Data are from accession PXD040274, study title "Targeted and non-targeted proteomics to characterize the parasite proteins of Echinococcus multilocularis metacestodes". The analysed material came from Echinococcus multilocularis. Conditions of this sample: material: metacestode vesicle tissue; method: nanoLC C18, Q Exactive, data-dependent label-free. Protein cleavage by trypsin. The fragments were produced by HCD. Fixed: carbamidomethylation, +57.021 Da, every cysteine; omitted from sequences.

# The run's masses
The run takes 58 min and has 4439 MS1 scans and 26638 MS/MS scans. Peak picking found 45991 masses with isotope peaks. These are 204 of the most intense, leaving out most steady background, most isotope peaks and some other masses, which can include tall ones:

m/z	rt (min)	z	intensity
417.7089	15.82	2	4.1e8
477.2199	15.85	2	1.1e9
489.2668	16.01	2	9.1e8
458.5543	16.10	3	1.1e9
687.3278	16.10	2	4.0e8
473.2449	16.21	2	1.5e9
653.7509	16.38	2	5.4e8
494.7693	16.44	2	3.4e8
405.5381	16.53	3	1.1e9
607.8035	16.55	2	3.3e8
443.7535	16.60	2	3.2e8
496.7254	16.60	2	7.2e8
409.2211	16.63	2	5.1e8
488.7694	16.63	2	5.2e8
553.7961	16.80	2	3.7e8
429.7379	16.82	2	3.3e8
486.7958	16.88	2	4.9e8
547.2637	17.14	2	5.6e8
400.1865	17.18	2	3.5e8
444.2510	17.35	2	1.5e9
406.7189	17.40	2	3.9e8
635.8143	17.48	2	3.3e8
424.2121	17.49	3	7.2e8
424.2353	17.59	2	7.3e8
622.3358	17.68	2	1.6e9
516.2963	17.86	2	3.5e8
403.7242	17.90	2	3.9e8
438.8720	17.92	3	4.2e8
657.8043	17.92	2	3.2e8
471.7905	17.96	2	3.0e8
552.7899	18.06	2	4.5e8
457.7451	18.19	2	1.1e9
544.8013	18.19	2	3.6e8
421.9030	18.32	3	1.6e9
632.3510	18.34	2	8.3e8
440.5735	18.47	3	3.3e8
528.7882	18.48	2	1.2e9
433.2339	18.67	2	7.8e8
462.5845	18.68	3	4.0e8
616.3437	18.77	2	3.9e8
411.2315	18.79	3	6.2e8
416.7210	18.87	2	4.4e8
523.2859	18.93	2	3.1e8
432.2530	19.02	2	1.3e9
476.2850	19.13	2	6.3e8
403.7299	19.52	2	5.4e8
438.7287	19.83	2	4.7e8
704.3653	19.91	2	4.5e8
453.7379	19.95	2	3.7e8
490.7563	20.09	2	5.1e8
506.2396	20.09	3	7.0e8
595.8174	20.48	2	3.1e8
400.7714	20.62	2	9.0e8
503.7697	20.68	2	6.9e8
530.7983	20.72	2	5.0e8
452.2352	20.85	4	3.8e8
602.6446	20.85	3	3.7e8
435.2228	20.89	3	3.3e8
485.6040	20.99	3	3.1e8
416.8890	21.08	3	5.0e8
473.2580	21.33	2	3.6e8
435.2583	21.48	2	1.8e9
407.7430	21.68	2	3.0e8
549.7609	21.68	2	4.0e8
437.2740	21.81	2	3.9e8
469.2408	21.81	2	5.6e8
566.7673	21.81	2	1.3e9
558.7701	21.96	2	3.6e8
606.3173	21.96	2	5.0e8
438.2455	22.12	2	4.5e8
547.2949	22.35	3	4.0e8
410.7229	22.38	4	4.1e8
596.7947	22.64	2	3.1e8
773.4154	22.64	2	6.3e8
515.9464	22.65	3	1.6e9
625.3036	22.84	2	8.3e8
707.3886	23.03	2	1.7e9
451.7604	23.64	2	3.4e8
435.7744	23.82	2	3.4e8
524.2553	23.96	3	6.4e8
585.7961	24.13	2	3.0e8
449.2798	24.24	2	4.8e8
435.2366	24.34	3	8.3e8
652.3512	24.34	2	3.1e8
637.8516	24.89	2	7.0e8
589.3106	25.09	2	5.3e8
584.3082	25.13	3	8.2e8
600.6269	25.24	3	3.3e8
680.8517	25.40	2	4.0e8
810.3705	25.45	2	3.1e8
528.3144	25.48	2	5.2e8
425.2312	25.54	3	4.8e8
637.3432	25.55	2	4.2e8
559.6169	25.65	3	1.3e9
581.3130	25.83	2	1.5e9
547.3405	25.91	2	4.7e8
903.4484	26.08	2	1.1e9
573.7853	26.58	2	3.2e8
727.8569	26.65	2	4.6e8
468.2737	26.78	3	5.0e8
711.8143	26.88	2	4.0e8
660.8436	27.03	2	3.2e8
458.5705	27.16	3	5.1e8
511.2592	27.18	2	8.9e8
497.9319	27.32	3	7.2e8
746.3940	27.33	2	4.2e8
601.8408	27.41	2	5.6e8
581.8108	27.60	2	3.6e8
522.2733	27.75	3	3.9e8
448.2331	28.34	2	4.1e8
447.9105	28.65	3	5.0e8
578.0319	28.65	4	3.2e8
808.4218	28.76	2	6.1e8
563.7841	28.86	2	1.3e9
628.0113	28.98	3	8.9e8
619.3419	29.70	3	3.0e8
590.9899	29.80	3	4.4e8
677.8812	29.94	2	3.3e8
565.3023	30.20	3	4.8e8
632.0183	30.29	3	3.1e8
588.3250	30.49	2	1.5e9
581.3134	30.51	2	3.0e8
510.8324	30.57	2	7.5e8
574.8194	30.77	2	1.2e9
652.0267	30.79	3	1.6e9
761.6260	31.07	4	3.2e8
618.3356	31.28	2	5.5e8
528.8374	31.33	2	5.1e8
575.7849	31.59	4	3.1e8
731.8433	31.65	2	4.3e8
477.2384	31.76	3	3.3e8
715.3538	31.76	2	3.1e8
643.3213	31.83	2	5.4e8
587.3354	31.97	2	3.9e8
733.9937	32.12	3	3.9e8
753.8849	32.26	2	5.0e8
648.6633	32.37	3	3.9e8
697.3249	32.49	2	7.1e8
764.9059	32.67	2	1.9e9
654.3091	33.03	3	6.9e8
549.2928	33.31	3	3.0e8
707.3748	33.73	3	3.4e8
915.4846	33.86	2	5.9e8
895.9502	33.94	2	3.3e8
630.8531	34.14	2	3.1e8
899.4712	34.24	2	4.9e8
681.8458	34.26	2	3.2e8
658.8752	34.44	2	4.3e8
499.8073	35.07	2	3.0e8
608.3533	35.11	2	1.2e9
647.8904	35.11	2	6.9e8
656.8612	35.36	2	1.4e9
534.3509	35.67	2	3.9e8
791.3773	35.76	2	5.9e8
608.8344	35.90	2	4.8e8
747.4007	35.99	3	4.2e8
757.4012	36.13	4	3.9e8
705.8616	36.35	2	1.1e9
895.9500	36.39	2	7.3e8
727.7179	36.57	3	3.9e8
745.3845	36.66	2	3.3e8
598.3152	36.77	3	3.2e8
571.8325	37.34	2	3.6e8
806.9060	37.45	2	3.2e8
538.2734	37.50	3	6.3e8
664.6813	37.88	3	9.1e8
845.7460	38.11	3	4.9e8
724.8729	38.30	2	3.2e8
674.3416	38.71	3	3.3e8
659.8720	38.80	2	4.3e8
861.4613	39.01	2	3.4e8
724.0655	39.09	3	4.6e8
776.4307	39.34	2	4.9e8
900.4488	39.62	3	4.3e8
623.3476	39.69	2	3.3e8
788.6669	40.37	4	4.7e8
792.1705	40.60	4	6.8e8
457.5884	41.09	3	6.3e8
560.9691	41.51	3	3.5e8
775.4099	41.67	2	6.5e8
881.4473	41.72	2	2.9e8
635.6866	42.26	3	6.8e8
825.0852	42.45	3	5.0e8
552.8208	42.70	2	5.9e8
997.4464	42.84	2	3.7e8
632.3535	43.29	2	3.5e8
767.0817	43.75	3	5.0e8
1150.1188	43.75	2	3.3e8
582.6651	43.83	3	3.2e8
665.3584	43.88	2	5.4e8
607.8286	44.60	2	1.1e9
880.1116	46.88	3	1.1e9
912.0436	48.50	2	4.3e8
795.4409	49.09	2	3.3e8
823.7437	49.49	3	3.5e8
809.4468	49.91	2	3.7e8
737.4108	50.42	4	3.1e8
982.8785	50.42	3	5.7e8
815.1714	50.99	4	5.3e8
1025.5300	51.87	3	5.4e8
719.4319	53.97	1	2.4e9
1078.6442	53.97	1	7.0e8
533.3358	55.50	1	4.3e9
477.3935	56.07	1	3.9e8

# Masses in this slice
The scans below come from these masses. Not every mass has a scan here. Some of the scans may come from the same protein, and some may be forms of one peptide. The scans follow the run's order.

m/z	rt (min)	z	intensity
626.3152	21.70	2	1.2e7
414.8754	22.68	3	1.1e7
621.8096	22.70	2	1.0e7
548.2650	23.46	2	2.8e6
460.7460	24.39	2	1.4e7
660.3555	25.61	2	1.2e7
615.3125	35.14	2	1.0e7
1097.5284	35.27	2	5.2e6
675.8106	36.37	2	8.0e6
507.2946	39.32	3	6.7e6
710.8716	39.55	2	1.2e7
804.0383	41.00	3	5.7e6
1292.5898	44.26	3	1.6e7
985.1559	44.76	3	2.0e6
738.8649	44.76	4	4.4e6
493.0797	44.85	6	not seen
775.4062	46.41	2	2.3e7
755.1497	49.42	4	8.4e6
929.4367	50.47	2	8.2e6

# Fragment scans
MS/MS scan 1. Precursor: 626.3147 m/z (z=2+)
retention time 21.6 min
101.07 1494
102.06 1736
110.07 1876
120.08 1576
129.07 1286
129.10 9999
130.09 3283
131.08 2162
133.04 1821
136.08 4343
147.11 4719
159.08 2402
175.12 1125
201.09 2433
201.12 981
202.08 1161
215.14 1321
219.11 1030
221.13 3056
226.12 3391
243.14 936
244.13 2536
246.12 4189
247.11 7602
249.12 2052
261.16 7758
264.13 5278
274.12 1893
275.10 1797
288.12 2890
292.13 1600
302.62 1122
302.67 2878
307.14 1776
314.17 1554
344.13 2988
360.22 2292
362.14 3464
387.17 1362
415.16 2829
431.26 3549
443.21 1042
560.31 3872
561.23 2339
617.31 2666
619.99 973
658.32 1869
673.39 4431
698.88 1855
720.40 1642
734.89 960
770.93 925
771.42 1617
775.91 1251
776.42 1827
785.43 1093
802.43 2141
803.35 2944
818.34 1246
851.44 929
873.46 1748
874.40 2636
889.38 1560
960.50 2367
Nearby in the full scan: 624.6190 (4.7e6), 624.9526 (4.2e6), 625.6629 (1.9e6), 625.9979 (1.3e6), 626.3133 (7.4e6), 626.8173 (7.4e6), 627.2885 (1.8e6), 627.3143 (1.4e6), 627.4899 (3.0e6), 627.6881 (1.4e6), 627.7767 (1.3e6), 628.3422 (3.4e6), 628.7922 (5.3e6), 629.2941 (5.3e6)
Hits:
1. QYSAEIEAVNK - 0.99
From: Aspartate--tRNA ligase, cytoplasmic (EmuJ_000777100, A0A068YAA8)
Peaks accounted for: 101.07 is a1, 102.06 is immonium E, 129.10 is y1-H2O, 130.09 is y1-NH3, 131.08 is internal SA-CO, 136.08 is immonium Y, 147.11 is y1, 159.08 is internal SA, 201.09 is internal AE, 215.14 is internal EI-CO, 243.14 is internal EI, 244.13 is y2-NH3, 261.16 is y2, 264.13 is a2, 274.12 is b2-H2O, 275.10 is b2-NH3, 288.12 is internal SAE, 292.13 is b2, 314.17 is internal AEI, 360.22 is y3, 362.14 is b3-NH3, 431.26 is y4, 443.21 is internal AEIE, 560.31 is y5, 561.23 is b5-H2O, 617.31 is prec-H2O^2, 673.39 is y6, 802.43 is y7, 803.35 is b7-H2O, 873.46 is y8, 874.40 is b8-H2O, 960.50 is y9

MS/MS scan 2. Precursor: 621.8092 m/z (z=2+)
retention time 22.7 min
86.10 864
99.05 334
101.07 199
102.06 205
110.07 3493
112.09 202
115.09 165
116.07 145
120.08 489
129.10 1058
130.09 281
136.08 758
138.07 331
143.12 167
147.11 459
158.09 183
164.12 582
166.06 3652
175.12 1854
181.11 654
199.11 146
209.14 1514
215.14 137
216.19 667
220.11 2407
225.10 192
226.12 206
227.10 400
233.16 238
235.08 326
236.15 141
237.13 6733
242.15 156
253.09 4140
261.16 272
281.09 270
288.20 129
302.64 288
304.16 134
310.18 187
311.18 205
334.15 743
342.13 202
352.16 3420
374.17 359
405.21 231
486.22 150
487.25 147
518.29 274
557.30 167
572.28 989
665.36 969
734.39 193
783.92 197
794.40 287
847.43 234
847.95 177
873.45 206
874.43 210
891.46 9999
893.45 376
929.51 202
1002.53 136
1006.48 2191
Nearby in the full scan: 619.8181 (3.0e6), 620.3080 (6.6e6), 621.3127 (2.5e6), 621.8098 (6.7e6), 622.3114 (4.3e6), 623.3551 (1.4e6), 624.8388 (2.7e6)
Hits:
1. VHDPEFLTER - 0.99
From: Aspartate--tRNA ligase, cytoplasmic (EmuJ_000777100, A0A068YAA8)
Peaks accounted for: 86.10 is immonium L/I, 102.06 is immonium E, 110.07 is immonium H, 112.09 is immonium R-NH3, 120.08 is immonium F, 158.09 is y1-NH3, 175.12 is y1, 199.11 is internal PE-CO, 209.14 is a2, 215.14 is internal LT, 225.10 is internal HD-CO, 227.10 is internal PE, 233.16 is internal FL-CO, 237.13 is b2, 253.09 is internal HD, 261.16 is internal FL, 304.16 is y2, 334.15 is b3-H2O, 342.13 is internal DPE, 352.16 is b3, 374.17 is internal PEF, 405.21 is y3, 487.25 is internal PEFL, 518.29 is y4, 572.28 is y9^2, 665.36 is y5, 794.40 is y6, 873.45 is y7-H2O, 874.43 is y7-NH3, 891.46 is y7, 1006.48 is y8

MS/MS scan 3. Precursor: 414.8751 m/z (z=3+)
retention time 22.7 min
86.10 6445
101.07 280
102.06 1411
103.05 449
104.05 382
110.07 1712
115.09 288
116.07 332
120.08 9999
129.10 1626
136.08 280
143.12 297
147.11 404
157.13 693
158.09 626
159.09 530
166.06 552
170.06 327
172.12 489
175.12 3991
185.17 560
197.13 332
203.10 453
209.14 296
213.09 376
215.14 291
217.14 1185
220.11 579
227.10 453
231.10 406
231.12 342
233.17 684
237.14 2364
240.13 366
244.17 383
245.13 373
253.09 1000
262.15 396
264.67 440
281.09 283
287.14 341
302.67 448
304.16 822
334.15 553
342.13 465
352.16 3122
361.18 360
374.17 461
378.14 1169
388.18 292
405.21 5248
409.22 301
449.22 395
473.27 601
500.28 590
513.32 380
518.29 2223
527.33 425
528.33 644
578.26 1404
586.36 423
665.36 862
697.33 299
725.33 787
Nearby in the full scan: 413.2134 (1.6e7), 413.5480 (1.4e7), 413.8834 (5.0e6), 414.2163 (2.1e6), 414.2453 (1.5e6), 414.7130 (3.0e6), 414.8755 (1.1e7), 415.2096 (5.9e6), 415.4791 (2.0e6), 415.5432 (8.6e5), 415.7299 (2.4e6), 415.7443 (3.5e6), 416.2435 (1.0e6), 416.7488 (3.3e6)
The same neutral mass as scan 2, at another charge and at about the same time. The peaks in common include scan 2's b2, b3, y1, y2, y3, y4 and y5.
Hits:
1. VHDPEFLTER - 0.99
From: Aspartate--tRNA ligase, cytoplasmic (EmuJ_000777100, A0A068YAA8)
Peaks accounted for: 86.10 is immonium L/I, 102.06 is immonium E, 110.07 is immonium H, 120.08 is immonium F, 158.09 is y1-NH3, 175.12 is y1, 197.13 is internal LT-H2O, 203.10 is internal TE-CO, 209.14 is a2, 213.09 is internal DP, 215.14 is internal LT, 227.10 is internal PE, 231.10 is internal TE, 237.14 is b2, 253.09 is internal HD, 287.14 is y2-NH3, 304.16 is y2, 334.15 is b3-H2O, 342.13 is internal DPE, 352.16 is b3, 374.17 is internal PEF, 388.18 is y3-NH3, 405.21 is y3, 449.22 is b4, 500.28 is y4-H2O, 518.29 is y4, 578.26 is b5, 665.36 is y5, 697.33 is a6, 725.33 is b6

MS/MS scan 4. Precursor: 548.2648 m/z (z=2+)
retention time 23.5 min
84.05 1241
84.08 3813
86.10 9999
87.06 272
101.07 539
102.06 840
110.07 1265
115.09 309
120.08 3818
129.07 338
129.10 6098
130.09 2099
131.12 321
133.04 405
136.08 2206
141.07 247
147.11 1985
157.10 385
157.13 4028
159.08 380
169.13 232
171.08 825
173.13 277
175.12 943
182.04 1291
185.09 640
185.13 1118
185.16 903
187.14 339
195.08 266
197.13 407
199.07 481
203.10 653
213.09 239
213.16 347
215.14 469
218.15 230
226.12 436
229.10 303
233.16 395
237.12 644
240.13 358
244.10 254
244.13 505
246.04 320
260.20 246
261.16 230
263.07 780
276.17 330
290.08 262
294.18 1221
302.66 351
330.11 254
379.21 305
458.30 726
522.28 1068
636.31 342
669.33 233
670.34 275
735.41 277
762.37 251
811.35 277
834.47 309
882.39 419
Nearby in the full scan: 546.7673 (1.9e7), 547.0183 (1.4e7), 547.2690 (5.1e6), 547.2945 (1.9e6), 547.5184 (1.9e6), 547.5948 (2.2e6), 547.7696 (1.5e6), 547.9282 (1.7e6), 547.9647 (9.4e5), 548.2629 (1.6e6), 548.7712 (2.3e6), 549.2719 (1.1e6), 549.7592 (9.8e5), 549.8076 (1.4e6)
Hits:
1. QM[+15.9949]AIAADFGR - 0.80
From: Aspartate--tRNA ligase, cytoplasmic (EmuJ_000777100, A0A068YAA8), if the peptide is right
Peaks accounted for: 84.05 is immonium Q-NH3, 86.10 is immonium L/I, 101.07 is a1, 120.08 is immonium F, 175.12 is y1, 330.11 is b3-NH3, 379.21 is y3, 636.31 is y6

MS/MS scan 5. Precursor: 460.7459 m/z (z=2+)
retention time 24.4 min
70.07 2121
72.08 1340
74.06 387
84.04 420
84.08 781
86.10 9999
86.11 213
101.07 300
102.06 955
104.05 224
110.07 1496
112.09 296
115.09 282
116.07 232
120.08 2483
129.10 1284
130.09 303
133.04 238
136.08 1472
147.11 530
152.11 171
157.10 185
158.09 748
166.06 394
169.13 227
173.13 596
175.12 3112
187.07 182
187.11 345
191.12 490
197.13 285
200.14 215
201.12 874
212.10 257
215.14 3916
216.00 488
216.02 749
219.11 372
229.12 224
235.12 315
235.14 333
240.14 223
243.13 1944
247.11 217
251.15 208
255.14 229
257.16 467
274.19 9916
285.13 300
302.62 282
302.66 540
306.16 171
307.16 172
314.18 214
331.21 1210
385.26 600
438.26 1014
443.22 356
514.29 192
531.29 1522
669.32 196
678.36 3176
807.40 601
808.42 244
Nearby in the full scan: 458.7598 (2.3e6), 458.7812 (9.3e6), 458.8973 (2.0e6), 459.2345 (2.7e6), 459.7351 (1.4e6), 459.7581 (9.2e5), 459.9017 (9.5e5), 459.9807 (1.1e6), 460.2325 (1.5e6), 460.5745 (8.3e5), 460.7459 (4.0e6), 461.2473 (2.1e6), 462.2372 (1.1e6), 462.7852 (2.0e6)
Hits:
1. LEFAEGVR - 0.99
From: Aspartate--tRNA ligase, cytoplasmic (EmuJ_000777100, A0A068YAA8)
Peaks accounted for: 72.08 is immonium V, 84.04 is immonium E-H2O, 86.10 is immonium L/I, 102.06 is immonium E, 112.09 is immonium R-NH3, 120.08 is immonium F, 129.10 is internal GV-CO, 157.10 is internal GV, 158.09 is y1-NH3, 175.12 is y1, 187.07 is internal EG, 191.12 is internal FA-CO, 215.14 is a2, 219.11 is internal FA, 243.13 is b2, 257.16 is y2-NH3, 274.19 is y2, 314.18 is y3-NH3, 331.21 is y3, 443.22 is b4-H2O, 531.29 is y5, 678.36 is y6, 807.40 is y7

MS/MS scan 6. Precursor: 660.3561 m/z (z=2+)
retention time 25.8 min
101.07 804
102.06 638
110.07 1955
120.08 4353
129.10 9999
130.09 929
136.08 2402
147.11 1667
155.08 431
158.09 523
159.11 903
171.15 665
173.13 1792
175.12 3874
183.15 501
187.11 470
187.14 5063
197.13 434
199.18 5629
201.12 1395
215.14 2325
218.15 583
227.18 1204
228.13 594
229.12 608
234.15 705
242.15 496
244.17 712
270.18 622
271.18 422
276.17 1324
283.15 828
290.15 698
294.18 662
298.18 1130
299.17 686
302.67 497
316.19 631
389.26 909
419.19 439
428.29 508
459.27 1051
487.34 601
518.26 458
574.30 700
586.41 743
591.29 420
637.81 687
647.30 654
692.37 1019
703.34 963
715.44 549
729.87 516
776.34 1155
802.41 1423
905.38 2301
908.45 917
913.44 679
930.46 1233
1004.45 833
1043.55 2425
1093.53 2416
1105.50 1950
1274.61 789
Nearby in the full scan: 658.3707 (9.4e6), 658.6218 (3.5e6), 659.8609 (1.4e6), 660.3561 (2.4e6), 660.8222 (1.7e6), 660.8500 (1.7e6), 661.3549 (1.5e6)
Hits:
1. IIGGASEGGANVFK - 0.85
2. FKLQVEDVQGR at M+1 - 0.05
From: Aspartate--tRNA ligase, cytoplasmic (EmuJ_000777100, A0A068YAA8)
Fragments explained for the leading candidate: 102.06 is immonium E, 120.08 is immonium F, 129.10 is y1-H2O, 130.09 is y1-NH3, 147.11 is y1, 199.18 is a2, 227.18 is b2, 228.13 is internal IGG, 276.17 is y2-H2O, 294.18 is y2, 299.17 is internal IGGA, 692.37 is y7, 908.45 is y9, 1093.53 is y12

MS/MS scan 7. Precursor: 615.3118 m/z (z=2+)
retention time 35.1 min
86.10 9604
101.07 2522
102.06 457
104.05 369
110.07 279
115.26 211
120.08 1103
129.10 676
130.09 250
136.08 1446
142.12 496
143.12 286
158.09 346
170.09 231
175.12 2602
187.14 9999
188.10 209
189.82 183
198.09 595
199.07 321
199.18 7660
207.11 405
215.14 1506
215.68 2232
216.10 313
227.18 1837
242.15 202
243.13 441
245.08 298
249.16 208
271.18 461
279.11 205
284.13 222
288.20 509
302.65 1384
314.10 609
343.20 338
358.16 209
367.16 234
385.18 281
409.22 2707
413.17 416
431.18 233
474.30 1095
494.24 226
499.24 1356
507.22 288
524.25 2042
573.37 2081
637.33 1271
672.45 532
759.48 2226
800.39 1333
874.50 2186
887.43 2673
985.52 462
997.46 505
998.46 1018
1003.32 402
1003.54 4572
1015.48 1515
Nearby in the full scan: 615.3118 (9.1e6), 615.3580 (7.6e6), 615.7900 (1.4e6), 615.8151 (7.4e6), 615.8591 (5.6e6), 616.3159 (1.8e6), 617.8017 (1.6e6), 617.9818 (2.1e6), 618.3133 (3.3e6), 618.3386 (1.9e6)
Hits:
1. TIQSYIDSFR - 0.99
From: Aspartate--tRNA ligase, cytoplasmic (EmuJ_000777100, A0A068YAA8)
Peaks accounted for: 86.10 is immonium L/I, 101.07 is immonium Q, 120.08 is immonium F, 136.08 is immonium Y, 158.09 is y1-NH3, 175.12 is y1, 187.14 is a2, 188.10 is internal QS-CO, 198.09 is internal QS-H2O, 215.14 is b2, 216.10 is internal QS, 242.15 is internal IQ, 343.20 is b3, 409.22 is y3, 499.24 is y8-H2O^2, 507.22 is y4-NH3, 524.25 is y4, 637.33 is y5, 800.39 is y6, 887.43 is y7, 998.46 is y8-NH3, 1015.48 is y8
Another precursor seems to contribute: LIEDSVVSVLR (2+), giving 227.18 is b2, 288.20 is y2, 474.30 is y4, 573.37 is y5, 759.48 is y7, 874.50 is y8, 1003.54 is y9

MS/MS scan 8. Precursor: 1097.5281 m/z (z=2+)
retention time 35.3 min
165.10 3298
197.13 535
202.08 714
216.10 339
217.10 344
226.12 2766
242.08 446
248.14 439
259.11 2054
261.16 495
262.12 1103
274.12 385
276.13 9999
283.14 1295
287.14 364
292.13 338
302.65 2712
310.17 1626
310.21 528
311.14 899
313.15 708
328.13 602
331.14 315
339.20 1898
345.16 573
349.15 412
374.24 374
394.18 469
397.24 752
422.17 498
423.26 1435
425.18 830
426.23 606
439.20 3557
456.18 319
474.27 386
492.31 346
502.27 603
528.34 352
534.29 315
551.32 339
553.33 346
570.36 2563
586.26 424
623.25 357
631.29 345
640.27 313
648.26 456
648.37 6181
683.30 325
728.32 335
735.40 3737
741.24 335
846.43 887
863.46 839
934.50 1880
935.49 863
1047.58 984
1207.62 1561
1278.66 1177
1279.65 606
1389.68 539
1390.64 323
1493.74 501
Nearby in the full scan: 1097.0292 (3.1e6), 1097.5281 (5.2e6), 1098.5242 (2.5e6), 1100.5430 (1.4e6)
Hits:
1. FQYFNSQACLAQSPQLYK at M+1 - 0.99
From: Aspartate--tRNA ligase, cytoplasmic (EmuJ_000777100, A0A068YAA8)
Peaks accounted for: 202.08 is internal NS, 216.10 is internal SQ, 226.12 is internal PQ, 248.14 is a2, 259.11 is b2-NH3, 262.12 is internal FN, 276.13 is b2, 283.14 is internal YF-CO, 287.14 is internal SQA, 292.13 is internal QY, 310.17 is y2, 311.14 is internal YF, 313.15 is internal QSP, 331.14 is internal FNS-H2O, 339.20 is internal PQL, 345.16 is internal ACL, 349.15 is internal FNS, 422.17 is b3-NH3, 423.26 is y3, 425.18 is internal YFN, 426.23 is internal SPQL, 439.20 is b3, 502.27 is internal PQLY, 534.29 is y4-NH3, 551.32 is y4, 586.26 is b4, 648.37 is y5, 735.40 is y6, 846.43 is y7-NH3, 863.46 is y7, 934.50 is y8, 1047.58 is y9, 1207.62 is y10, 1278.66 is y11, 1389.68 is y12-NH3, 1493.74 is y13

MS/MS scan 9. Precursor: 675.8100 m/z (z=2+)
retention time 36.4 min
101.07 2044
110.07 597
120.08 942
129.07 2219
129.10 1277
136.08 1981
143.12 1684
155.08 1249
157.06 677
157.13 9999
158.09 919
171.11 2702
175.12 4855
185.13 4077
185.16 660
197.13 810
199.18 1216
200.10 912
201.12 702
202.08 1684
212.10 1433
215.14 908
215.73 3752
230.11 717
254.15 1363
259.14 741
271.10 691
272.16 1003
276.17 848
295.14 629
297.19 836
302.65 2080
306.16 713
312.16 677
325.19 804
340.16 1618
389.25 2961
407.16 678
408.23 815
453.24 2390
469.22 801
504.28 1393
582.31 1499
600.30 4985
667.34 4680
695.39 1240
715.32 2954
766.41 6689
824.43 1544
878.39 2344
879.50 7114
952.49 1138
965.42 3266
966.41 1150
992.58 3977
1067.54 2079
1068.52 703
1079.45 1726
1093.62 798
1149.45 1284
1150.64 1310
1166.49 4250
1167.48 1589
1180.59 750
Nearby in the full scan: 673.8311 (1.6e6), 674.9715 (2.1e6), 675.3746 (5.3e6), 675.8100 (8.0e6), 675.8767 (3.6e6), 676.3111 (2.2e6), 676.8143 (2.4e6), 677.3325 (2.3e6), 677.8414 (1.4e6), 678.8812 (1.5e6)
Hits:
1. ALSNSYDFFMR - 0.99
From: Aspartate--tRNA ligase, cytoplasmic (EmuJ_000777100, A0A068YAA8)
Peaks accounted for: 120.08 is immonium F, 136.08 is immonium Y, 157.13 is a2, 158.09 is y1-NH3, 175.12 is y1, 185.13 is b2, 254.15 is b3-H2O, 272.16 is b3, 306.16 is y2, 600.30 is y4, 715.32 is y5, 878.39 is y6, 965.42 is y7, 1079.45 is y8, 1166.49 is y9
Another precursor seems to contribute: GAAGTLLVYDITR (2+), giving 129.07 is b2, 200.10 is b3, 276.17 is y2, 389.25 is y3, 504.28 is y4, 667.34 is y5, 766.41 is y6, 879.50 is y7, 992.58 is y8, 1093.62 is y9, 1150.64 is y10

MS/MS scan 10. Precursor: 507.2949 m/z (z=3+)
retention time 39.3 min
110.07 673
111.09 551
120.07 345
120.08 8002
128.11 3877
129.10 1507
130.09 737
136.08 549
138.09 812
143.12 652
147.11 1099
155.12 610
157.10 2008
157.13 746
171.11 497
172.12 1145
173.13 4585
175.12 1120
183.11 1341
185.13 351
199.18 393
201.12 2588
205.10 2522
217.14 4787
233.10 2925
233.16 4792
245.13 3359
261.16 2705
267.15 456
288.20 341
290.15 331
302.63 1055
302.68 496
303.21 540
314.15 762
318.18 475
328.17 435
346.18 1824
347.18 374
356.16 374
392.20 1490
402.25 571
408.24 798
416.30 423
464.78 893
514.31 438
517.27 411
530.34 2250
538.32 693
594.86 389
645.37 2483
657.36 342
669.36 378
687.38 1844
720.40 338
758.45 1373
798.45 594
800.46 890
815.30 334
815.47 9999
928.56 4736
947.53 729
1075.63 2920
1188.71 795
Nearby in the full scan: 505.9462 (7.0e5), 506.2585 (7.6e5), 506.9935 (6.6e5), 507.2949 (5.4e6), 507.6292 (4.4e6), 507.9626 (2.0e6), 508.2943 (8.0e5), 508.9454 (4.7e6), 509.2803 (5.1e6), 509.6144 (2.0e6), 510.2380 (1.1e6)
Hits:
1. VTMLFLGLDNIRK - 0.99
From: Aspartate--tRNA ligase, cytoplasmic (EmuJ_000777100, A0A068YAA8)
Peaks accounted for: 120.08 is immonium F, 129.10 is y1-H2O, 130.09 is y1-NH3, 143.12 is internal LG-CO, 147.11 is y1, 171.11 is internal LG, 173.13 is a2, 183.11 is b2-H2O, 201.12 is b2, 205.10 is internal TM-CO, 217.14 is internal ML-CO, 233.10 is internal TM, 233.16 is internal LF-CO, 245.13 is internal ML, 261.16 is internal LF, 303.21 is y2, 314.15 is b3-H2O, 318.18 is internal FLG, 328.17 is internal TML-H2O, 346.18 is internal TML, 392.20 is internal MLF, 408.24 is y7^2, 416.30 is y3, 464.78 is y8^2, 530.34 is y4, 538.32 is y9^2, 594.86 is y10^2, 645.37 is y5, 758.45 is y6, 798.45 is y7-NH3, 815.47 is y7, 928.56 is y8, 1075.63 is y9, 1188.71 is y10

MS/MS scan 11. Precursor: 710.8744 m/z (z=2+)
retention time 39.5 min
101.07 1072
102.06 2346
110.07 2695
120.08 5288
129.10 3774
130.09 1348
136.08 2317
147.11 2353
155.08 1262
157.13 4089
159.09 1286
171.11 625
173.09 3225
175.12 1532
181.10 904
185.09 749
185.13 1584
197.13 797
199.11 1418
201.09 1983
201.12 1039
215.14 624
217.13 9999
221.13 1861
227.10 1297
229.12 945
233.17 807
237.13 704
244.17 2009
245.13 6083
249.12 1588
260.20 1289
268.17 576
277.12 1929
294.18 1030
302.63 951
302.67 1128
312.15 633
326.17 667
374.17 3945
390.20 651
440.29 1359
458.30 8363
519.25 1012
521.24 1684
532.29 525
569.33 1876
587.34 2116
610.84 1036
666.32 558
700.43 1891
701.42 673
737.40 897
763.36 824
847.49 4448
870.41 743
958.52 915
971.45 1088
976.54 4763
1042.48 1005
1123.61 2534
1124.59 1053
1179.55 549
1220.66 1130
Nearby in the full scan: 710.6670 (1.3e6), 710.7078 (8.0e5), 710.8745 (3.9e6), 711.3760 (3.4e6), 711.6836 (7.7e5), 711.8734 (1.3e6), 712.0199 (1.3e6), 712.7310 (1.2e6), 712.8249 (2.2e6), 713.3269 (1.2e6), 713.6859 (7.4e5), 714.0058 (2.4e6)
Hits:
1. AEPFEFIEPTLK - 0.99
From: Aspartate--tRNA ligase, cytoplasmic (EmuJ_000777100, A0A068YAA8)
Peaks accounted for: 102.06 is immonium E, 120.08 is immonium F, 129.10 is y1-H2O, 130.09 is y1-NH3, 147.11 is y1, 173.09 is a2, 201.09 is b2, 260.20 is y2, 374.17 is internal EPF, 390.20 is internal EFI, 440.29 is y4-H2O, 458.30 is y4, 519.25 is internal EFIE, 521.24 is internal PFEF, 569.33 is y5-H2O, 587.34 is y5, 610.84 is y10^2, 700.43 is y6, 763.36 is internal PFEFIE, 847.49 is y7, 958.52 is y8-H2O, 976.54 is y8, 1042.48 is b9-H2O, 1123.61 is y9, 1220.66 is y10

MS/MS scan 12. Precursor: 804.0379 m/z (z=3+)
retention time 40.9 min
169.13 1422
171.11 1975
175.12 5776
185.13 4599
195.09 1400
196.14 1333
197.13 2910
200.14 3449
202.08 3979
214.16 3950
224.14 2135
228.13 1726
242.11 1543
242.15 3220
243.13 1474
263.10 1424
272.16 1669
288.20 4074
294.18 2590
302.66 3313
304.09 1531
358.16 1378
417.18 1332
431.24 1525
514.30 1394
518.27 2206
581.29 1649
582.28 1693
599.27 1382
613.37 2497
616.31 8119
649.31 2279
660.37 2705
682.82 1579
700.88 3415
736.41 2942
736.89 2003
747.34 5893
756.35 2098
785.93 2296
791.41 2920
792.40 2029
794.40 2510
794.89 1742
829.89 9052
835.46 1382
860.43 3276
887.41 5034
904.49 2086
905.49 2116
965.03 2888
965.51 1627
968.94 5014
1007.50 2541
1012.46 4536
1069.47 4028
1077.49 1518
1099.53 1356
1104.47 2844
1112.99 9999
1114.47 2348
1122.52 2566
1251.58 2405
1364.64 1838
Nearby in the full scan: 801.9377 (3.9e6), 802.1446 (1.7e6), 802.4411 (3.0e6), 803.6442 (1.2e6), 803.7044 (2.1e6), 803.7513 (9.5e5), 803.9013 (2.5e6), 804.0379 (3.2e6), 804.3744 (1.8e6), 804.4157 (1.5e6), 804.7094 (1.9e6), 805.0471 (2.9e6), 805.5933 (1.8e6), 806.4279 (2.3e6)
Hits:
1. ALSNSYDFFMRGEEIMSGAQR at M+1 - 0.99
From: Aspartate--tRNA ligase, cytoplasmic (EmuJ_000777100, A0A068YAA8)
Peaks accounted for: 175.12 is y1, 185.13 is b2, 272.16 is b3, 431.24 is y4, 518.27 is y5, 649.31 is y6, 682.82 is y12^2, 747.34 is y13-H2O^2, 756.35 is y13^2, 829.89 is y14^2, 887.41 is y15^2, 968.94 is y16^2, 1012.46 is y17^2, 1069.47 is y18^2, 1077.49 is y10, 1104.47 is y19-NH3^2, 1112.99 is y19^2, 1364.64 is y12

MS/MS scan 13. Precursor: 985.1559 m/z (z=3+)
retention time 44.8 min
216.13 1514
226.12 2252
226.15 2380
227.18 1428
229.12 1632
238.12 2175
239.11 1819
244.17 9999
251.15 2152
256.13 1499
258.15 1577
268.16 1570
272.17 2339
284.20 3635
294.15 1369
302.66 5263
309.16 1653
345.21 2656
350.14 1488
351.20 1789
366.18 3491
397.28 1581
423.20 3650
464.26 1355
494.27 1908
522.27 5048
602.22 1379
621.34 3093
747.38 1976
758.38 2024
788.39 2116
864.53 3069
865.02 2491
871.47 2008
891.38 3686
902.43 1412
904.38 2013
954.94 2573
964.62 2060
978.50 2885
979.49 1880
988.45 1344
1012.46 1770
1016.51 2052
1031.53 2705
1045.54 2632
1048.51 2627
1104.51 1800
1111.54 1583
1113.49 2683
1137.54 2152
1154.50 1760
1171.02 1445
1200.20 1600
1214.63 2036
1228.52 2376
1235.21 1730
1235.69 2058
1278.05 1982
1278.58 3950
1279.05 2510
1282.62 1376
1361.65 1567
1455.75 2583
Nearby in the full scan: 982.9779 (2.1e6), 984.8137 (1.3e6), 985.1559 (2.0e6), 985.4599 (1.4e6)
Hits:
1. VEHGVVHLFMEYLDNHGFTMIHTPK at M+2 - 0.90
From: Aspartate--tRNA ligase, cytoplasmic (EmuJ_000777100, A0A068YAA8)
Peaks accounted for: 226.15 is y2-H2O, 229.12 is b2, 244.17 is y2, 345.21 is y3, 366.18 is b3, 423.20 is b4, 464.26 is y4-H2O, 494.27 is a5, 522.27 is b5, 621.34 is b6, 758.38 is b7, 871.47 is b8, 1031.53 is y9, 1104.51 is b19-H2O^2, 1282.62 is y11

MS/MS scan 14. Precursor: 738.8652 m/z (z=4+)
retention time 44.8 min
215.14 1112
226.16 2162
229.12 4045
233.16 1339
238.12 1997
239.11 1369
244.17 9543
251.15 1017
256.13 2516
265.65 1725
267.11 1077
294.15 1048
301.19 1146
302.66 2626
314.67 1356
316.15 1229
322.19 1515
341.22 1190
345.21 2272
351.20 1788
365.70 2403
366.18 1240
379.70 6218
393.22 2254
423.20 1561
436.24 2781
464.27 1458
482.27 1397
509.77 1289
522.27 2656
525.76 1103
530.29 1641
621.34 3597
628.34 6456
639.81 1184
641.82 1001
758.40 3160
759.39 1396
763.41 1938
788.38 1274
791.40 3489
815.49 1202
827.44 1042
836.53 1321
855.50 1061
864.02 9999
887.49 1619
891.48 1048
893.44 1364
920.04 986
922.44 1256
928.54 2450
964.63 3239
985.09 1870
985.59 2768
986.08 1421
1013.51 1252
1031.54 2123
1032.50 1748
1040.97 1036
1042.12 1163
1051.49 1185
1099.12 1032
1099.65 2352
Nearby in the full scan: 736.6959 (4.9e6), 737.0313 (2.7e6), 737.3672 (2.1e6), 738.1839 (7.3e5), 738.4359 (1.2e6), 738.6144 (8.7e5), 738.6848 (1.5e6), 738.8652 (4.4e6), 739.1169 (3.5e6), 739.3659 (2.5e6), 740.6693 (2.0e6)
Hits:
1. VEHGVVHLFMEYLDNHGFTMIHTPK at M+1 - 0.99
From: Aspartate--tRNA ligase, cytoplasmic (EmuJ_000777100, A0A068YAA8)
Peaks accounted for: 226.16 is y2-H2O, 229.12 is b2, 244.17 is y2, 294.15 is internal HGV, 345.21 is y3, 366.18 is b3, 379.70 is b7^2, 393.22 is internal HGVV, 423.20 is b4, 436.24 is b8^2, 464.27 is y4-H2O, 482.27 is y4, 509.77 is b9^2, 522.27 is b5, 621.34 is b6, 639.81 is b11^2, 641.82 is y11^2, 758.40 is b7, 827.44 is y7, 1013.51 is y9-H2O, 1031.54 is y9, 1040.97 is y17^2

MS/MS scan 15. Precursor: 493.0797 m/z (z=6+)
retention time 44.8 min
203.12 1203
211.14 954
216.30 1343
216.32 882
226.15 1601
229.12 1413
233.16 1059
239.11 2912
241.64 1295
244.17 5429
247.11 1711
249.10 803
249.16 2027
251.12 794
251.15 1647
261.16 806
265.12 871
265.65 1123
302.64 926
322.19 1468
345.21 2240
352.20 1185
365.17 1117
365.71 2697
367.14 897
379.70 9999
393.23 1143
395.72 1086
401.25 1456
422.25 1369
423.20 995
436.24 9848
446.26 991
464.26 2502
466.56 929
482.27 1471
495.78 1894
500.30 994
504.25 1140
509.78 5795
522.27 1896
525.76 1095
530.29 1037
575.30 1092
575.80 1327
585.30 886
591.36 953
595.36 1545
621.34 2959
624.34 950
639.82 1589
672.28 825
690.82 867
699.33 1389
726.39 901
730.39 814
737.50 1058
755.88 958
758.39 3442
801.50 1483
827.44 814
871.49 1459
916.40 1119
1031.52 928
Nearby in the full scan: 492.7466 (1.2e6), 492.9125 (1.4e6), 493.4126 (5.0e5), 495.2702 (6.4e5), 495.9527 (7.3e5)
Hits:
1. VEHGVVHLFMEYLDNHGFTMIHTPK at M+2 - 0.99
From: Aspartate--tRNA ligase, cytoplasmic (EmuJ_000777100, A0A068YAA8)
Peaks accounted for: 226.15 is y2-H2O, 229.12 is b2, 233.16 is internal LF-CO, 239.11 is internal HT, 241.64 is y4^2, 244.17 is y2, 251.15 is internal HL, 261.16 is internal LF, 345.21 is y3, 352.20 is internal IHT, 367.14 is internal DNH, 379.70 is b7^2, 393.23 is internal HGVV, 423.20 is b4, 436.24 is b8^2, 464.26 is y4-H2O, 466.56 is y12^3, 482.27 is y4, 504.25 is y13^3, 509.78 is b9^2, 522.27 is b5, 575.30 is b10^2, 575.80 is y10-H2O^2, 595.36 is y5, 621.34 is b6, 639.82 is b11^2, 690.82 is y12-NH3^2, 699.33 is y12^2, 726.39 is y6, 755.88 is y13^2, 758.39 is b7, 827.44 is y7, 1031.52 is y9

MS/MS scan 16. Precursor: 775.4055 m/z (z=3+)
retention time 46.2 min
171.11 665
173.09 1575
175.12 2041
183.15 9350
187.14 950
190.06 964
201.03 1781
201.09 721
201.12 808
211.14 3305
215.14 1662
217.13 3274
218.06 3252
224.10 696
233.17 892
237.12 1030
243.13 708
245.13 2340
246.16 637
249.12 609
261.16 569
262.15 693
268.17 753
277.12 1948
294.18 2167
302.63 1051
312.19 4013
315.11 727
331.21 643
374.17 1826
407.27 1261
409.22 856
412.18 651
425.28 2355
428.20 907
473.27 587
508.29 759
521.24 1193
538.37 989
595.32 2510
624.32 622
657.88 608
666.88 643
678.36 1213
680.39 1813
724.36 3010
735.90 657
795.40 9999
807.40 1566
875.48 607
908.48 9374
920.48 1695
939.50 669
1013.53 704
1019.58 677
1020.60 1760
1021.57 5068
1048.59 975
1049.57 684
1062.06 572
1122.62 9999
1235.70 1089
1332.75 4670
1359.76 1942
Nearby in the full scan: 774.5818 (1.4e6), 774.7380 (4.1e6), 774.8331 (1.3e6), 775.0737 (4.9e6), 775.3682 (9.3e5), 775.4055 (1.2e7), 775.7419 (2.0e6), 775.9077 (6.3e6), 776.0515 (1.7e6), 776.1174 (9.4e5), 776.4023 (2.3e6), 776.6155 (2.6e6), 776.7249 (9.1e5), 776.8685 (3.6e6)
Hits:
1. AEPFEFIEPTLKLEFAEGVR at M+2 - 0.90
From: Aspartate--tRNA ligase, cytoplasmic (EmuJ_000777100, A0A068YAA8)
Peaks accounted for: 173.09 is a2, 175.12 is y1, 201.09 is b2, 331.21 is y3, 678.36 is y6, 680.39 is y12^2, 735.90 is y13-H2O^2, 807.40 is y7, 920.48 is y8, 939.50 is y16^2, 1359.76 is y12

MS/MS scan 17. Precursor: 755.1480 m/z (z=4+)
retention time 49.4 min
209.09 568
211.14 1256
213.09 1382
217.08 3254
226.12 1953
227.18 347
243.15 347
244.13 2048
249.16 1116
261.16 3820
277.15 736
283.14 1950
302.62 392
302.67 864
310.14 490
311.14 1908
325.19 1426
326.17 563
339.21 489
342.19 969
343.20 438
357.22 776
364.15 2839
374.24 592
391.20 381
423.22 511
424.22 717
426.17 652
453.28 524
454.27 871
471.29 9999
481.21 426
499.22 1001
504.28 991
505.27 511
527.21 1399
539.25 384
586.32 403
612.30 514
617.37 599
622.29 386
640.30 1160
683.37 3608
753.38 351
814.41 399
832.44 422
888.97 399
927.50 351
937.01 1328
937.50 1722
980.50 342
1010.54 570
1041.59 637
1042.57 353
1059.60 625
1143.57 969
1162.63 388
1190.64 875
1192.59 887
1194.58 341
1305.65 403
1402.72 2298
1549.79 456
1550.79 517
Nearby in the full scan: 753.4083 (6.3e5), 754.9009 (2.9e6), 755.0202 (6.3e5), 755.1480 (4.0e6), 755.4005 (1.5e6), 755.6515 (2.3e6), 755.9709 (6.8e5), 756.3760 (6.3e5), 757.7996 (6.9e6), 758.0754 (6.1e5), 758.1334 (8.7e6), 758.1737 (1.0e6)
Hits:
1. TDFYILDKFPLAIRPFYTMPDPLNK at M+2 - 0.99
From: Aspartate--tRNA ligase, cytoplasmic (EmuJ_000777100, A0A068YAA8)
Peaks accounted for: 211.14 is internal PL, 213.09 is internal PD, 217.08 is b2, 227.18 is internal IL, 243.15 is y2-H2O, 244.13 is y2-NH3, 249.16 is internal YI-CO, 261.16 is y2, 277.15 is internal YI, 283.14 is internal FY-CO, 310.14 is internal PDP, 311.14 is internal FY, 325.19 is internal PLN, 342.19 is y6^2, 357.22 is y3-NH3, 364.15 is b3, 374.24 is y3, 391.20 is internal DKF, 423.22 is internal PDPL, 424.22 is internal FYI, 426.17 is internal DFY, 453.28 is y4-H2O, 454.27 is y4-NH3, 471.29 is y4, 499.22 is a4, 504.28 is internal LDKF, 527.21 is b4, 539.25 is internal DFYI, 586.32 is y5, 612.30 is b10-NH3^2, 622.29 is b5-H2O, 640.30 is b5, 683.37 is y6, 753.38 is b6, 814.41 is y7, 937.01 is y16^2, 937.50 is y16^2 M+1, 1010.54 is y17^2, 1143.57 is b9

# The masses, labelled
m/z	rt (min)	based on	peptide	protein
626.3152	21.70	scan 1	QYSAEIEAVNK	Aspartate--tRNA ligase, cytoplasmic (A0A068YAA8)
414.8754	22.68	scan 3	VHDPEFLTER	Aspartate--tRNA ligase, cytoplasmic (A0A068YAA8)
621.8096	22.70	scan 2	VHDPEFLTER	Aspartate--tRNA ligase, cytoplasmic (A0A068YAA8)
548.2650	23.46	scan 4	QM[+15.9949]AIAADFGR (uncertain)	Aspartate--tRNA ligase, cytoplasmic (A0A068YAA8), if the peptide is right
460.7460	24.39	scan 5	LEFAEGVR	Aspartate--tRNA ligase, cytoplasmic (A0A068YAA8)
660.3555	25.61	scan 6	IIGGASEGGANVFK	Aspartate--tRNA ligase, cytoplasmic (A0A068YAA8)
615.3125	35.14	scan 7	TIQSYIDSFR	Aspartate--tRNA ligase, cytoplasmic (A0A068YAA8)
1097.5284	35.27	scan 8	FQYFNSQACLAQSPQLYK at M+1	Aspartate--tRNA ligase, cytoplasmic (A0A068YAA8)
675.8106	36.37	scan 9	ALSNSYDFFMR	Aspartate--tRNA ligase, cytoplasmic (A0A068YAA8)
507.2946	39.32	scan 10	VTMLFLGLDNIRK	Aspartate--tRNA ligase, cytoplasmic (A0A068YAA8)
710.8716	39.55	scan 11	AEPFEFIEPTLK	Aspartate--tRNA ligase, cytoplasmic (A0A068YAA8)
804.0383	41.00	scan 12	ALSNSYDFFMRGEEIMSGAQR at M+1	Aspartate--tRNA ligase, cytoplasmic (A0A068YAA8)
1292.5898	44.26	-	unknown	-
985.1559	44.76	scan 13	VEHGVVHLFMEYLDNHGFTMIHTPK at M+2	Aspartate--tRNA ligase, cytoplasmic (A0A068YAA8)
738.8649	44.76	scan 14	VEHGVVHLFMEYLDNHGFTMIHTPK at M+1	Aspartate--tRNA ligase, cytoplasmic (A0A068YAA8)
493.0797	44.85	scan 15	VEHGVVHLFMEYLDNHGFTMIHTPK at M+2	Aspartate--tRNA ligase, cytoplasmic (A0A068YAA8)
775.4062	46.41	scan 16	AEPFEFIEPTLKLEFAEGVR at M+2	Aspartate--tRNA ligase, cytoplasmic (A0A068YAA8)
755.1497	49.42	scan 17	TDFYILDKFPLAIRPFYTMPDPLNK at M+2	Aspartate--tRNA ligase, cytoplasmic (A0A068YAA8)
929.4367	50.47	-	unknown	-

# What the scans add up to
- Scans 1, 2, 3, 5, 6, 7, 8, 9, 10, 11, 12, 13, 14, 15, 16 and 17: 13 peptides of Aspartate--tRNA ligase, cytoplasmic (EmuJ_000777100, A0A068YAA8). These scans cover residues 211-267, 333-343, 347-366, 399-454, 464-473 and 489-501 of its 514 residues. Scan 4 may belong here too.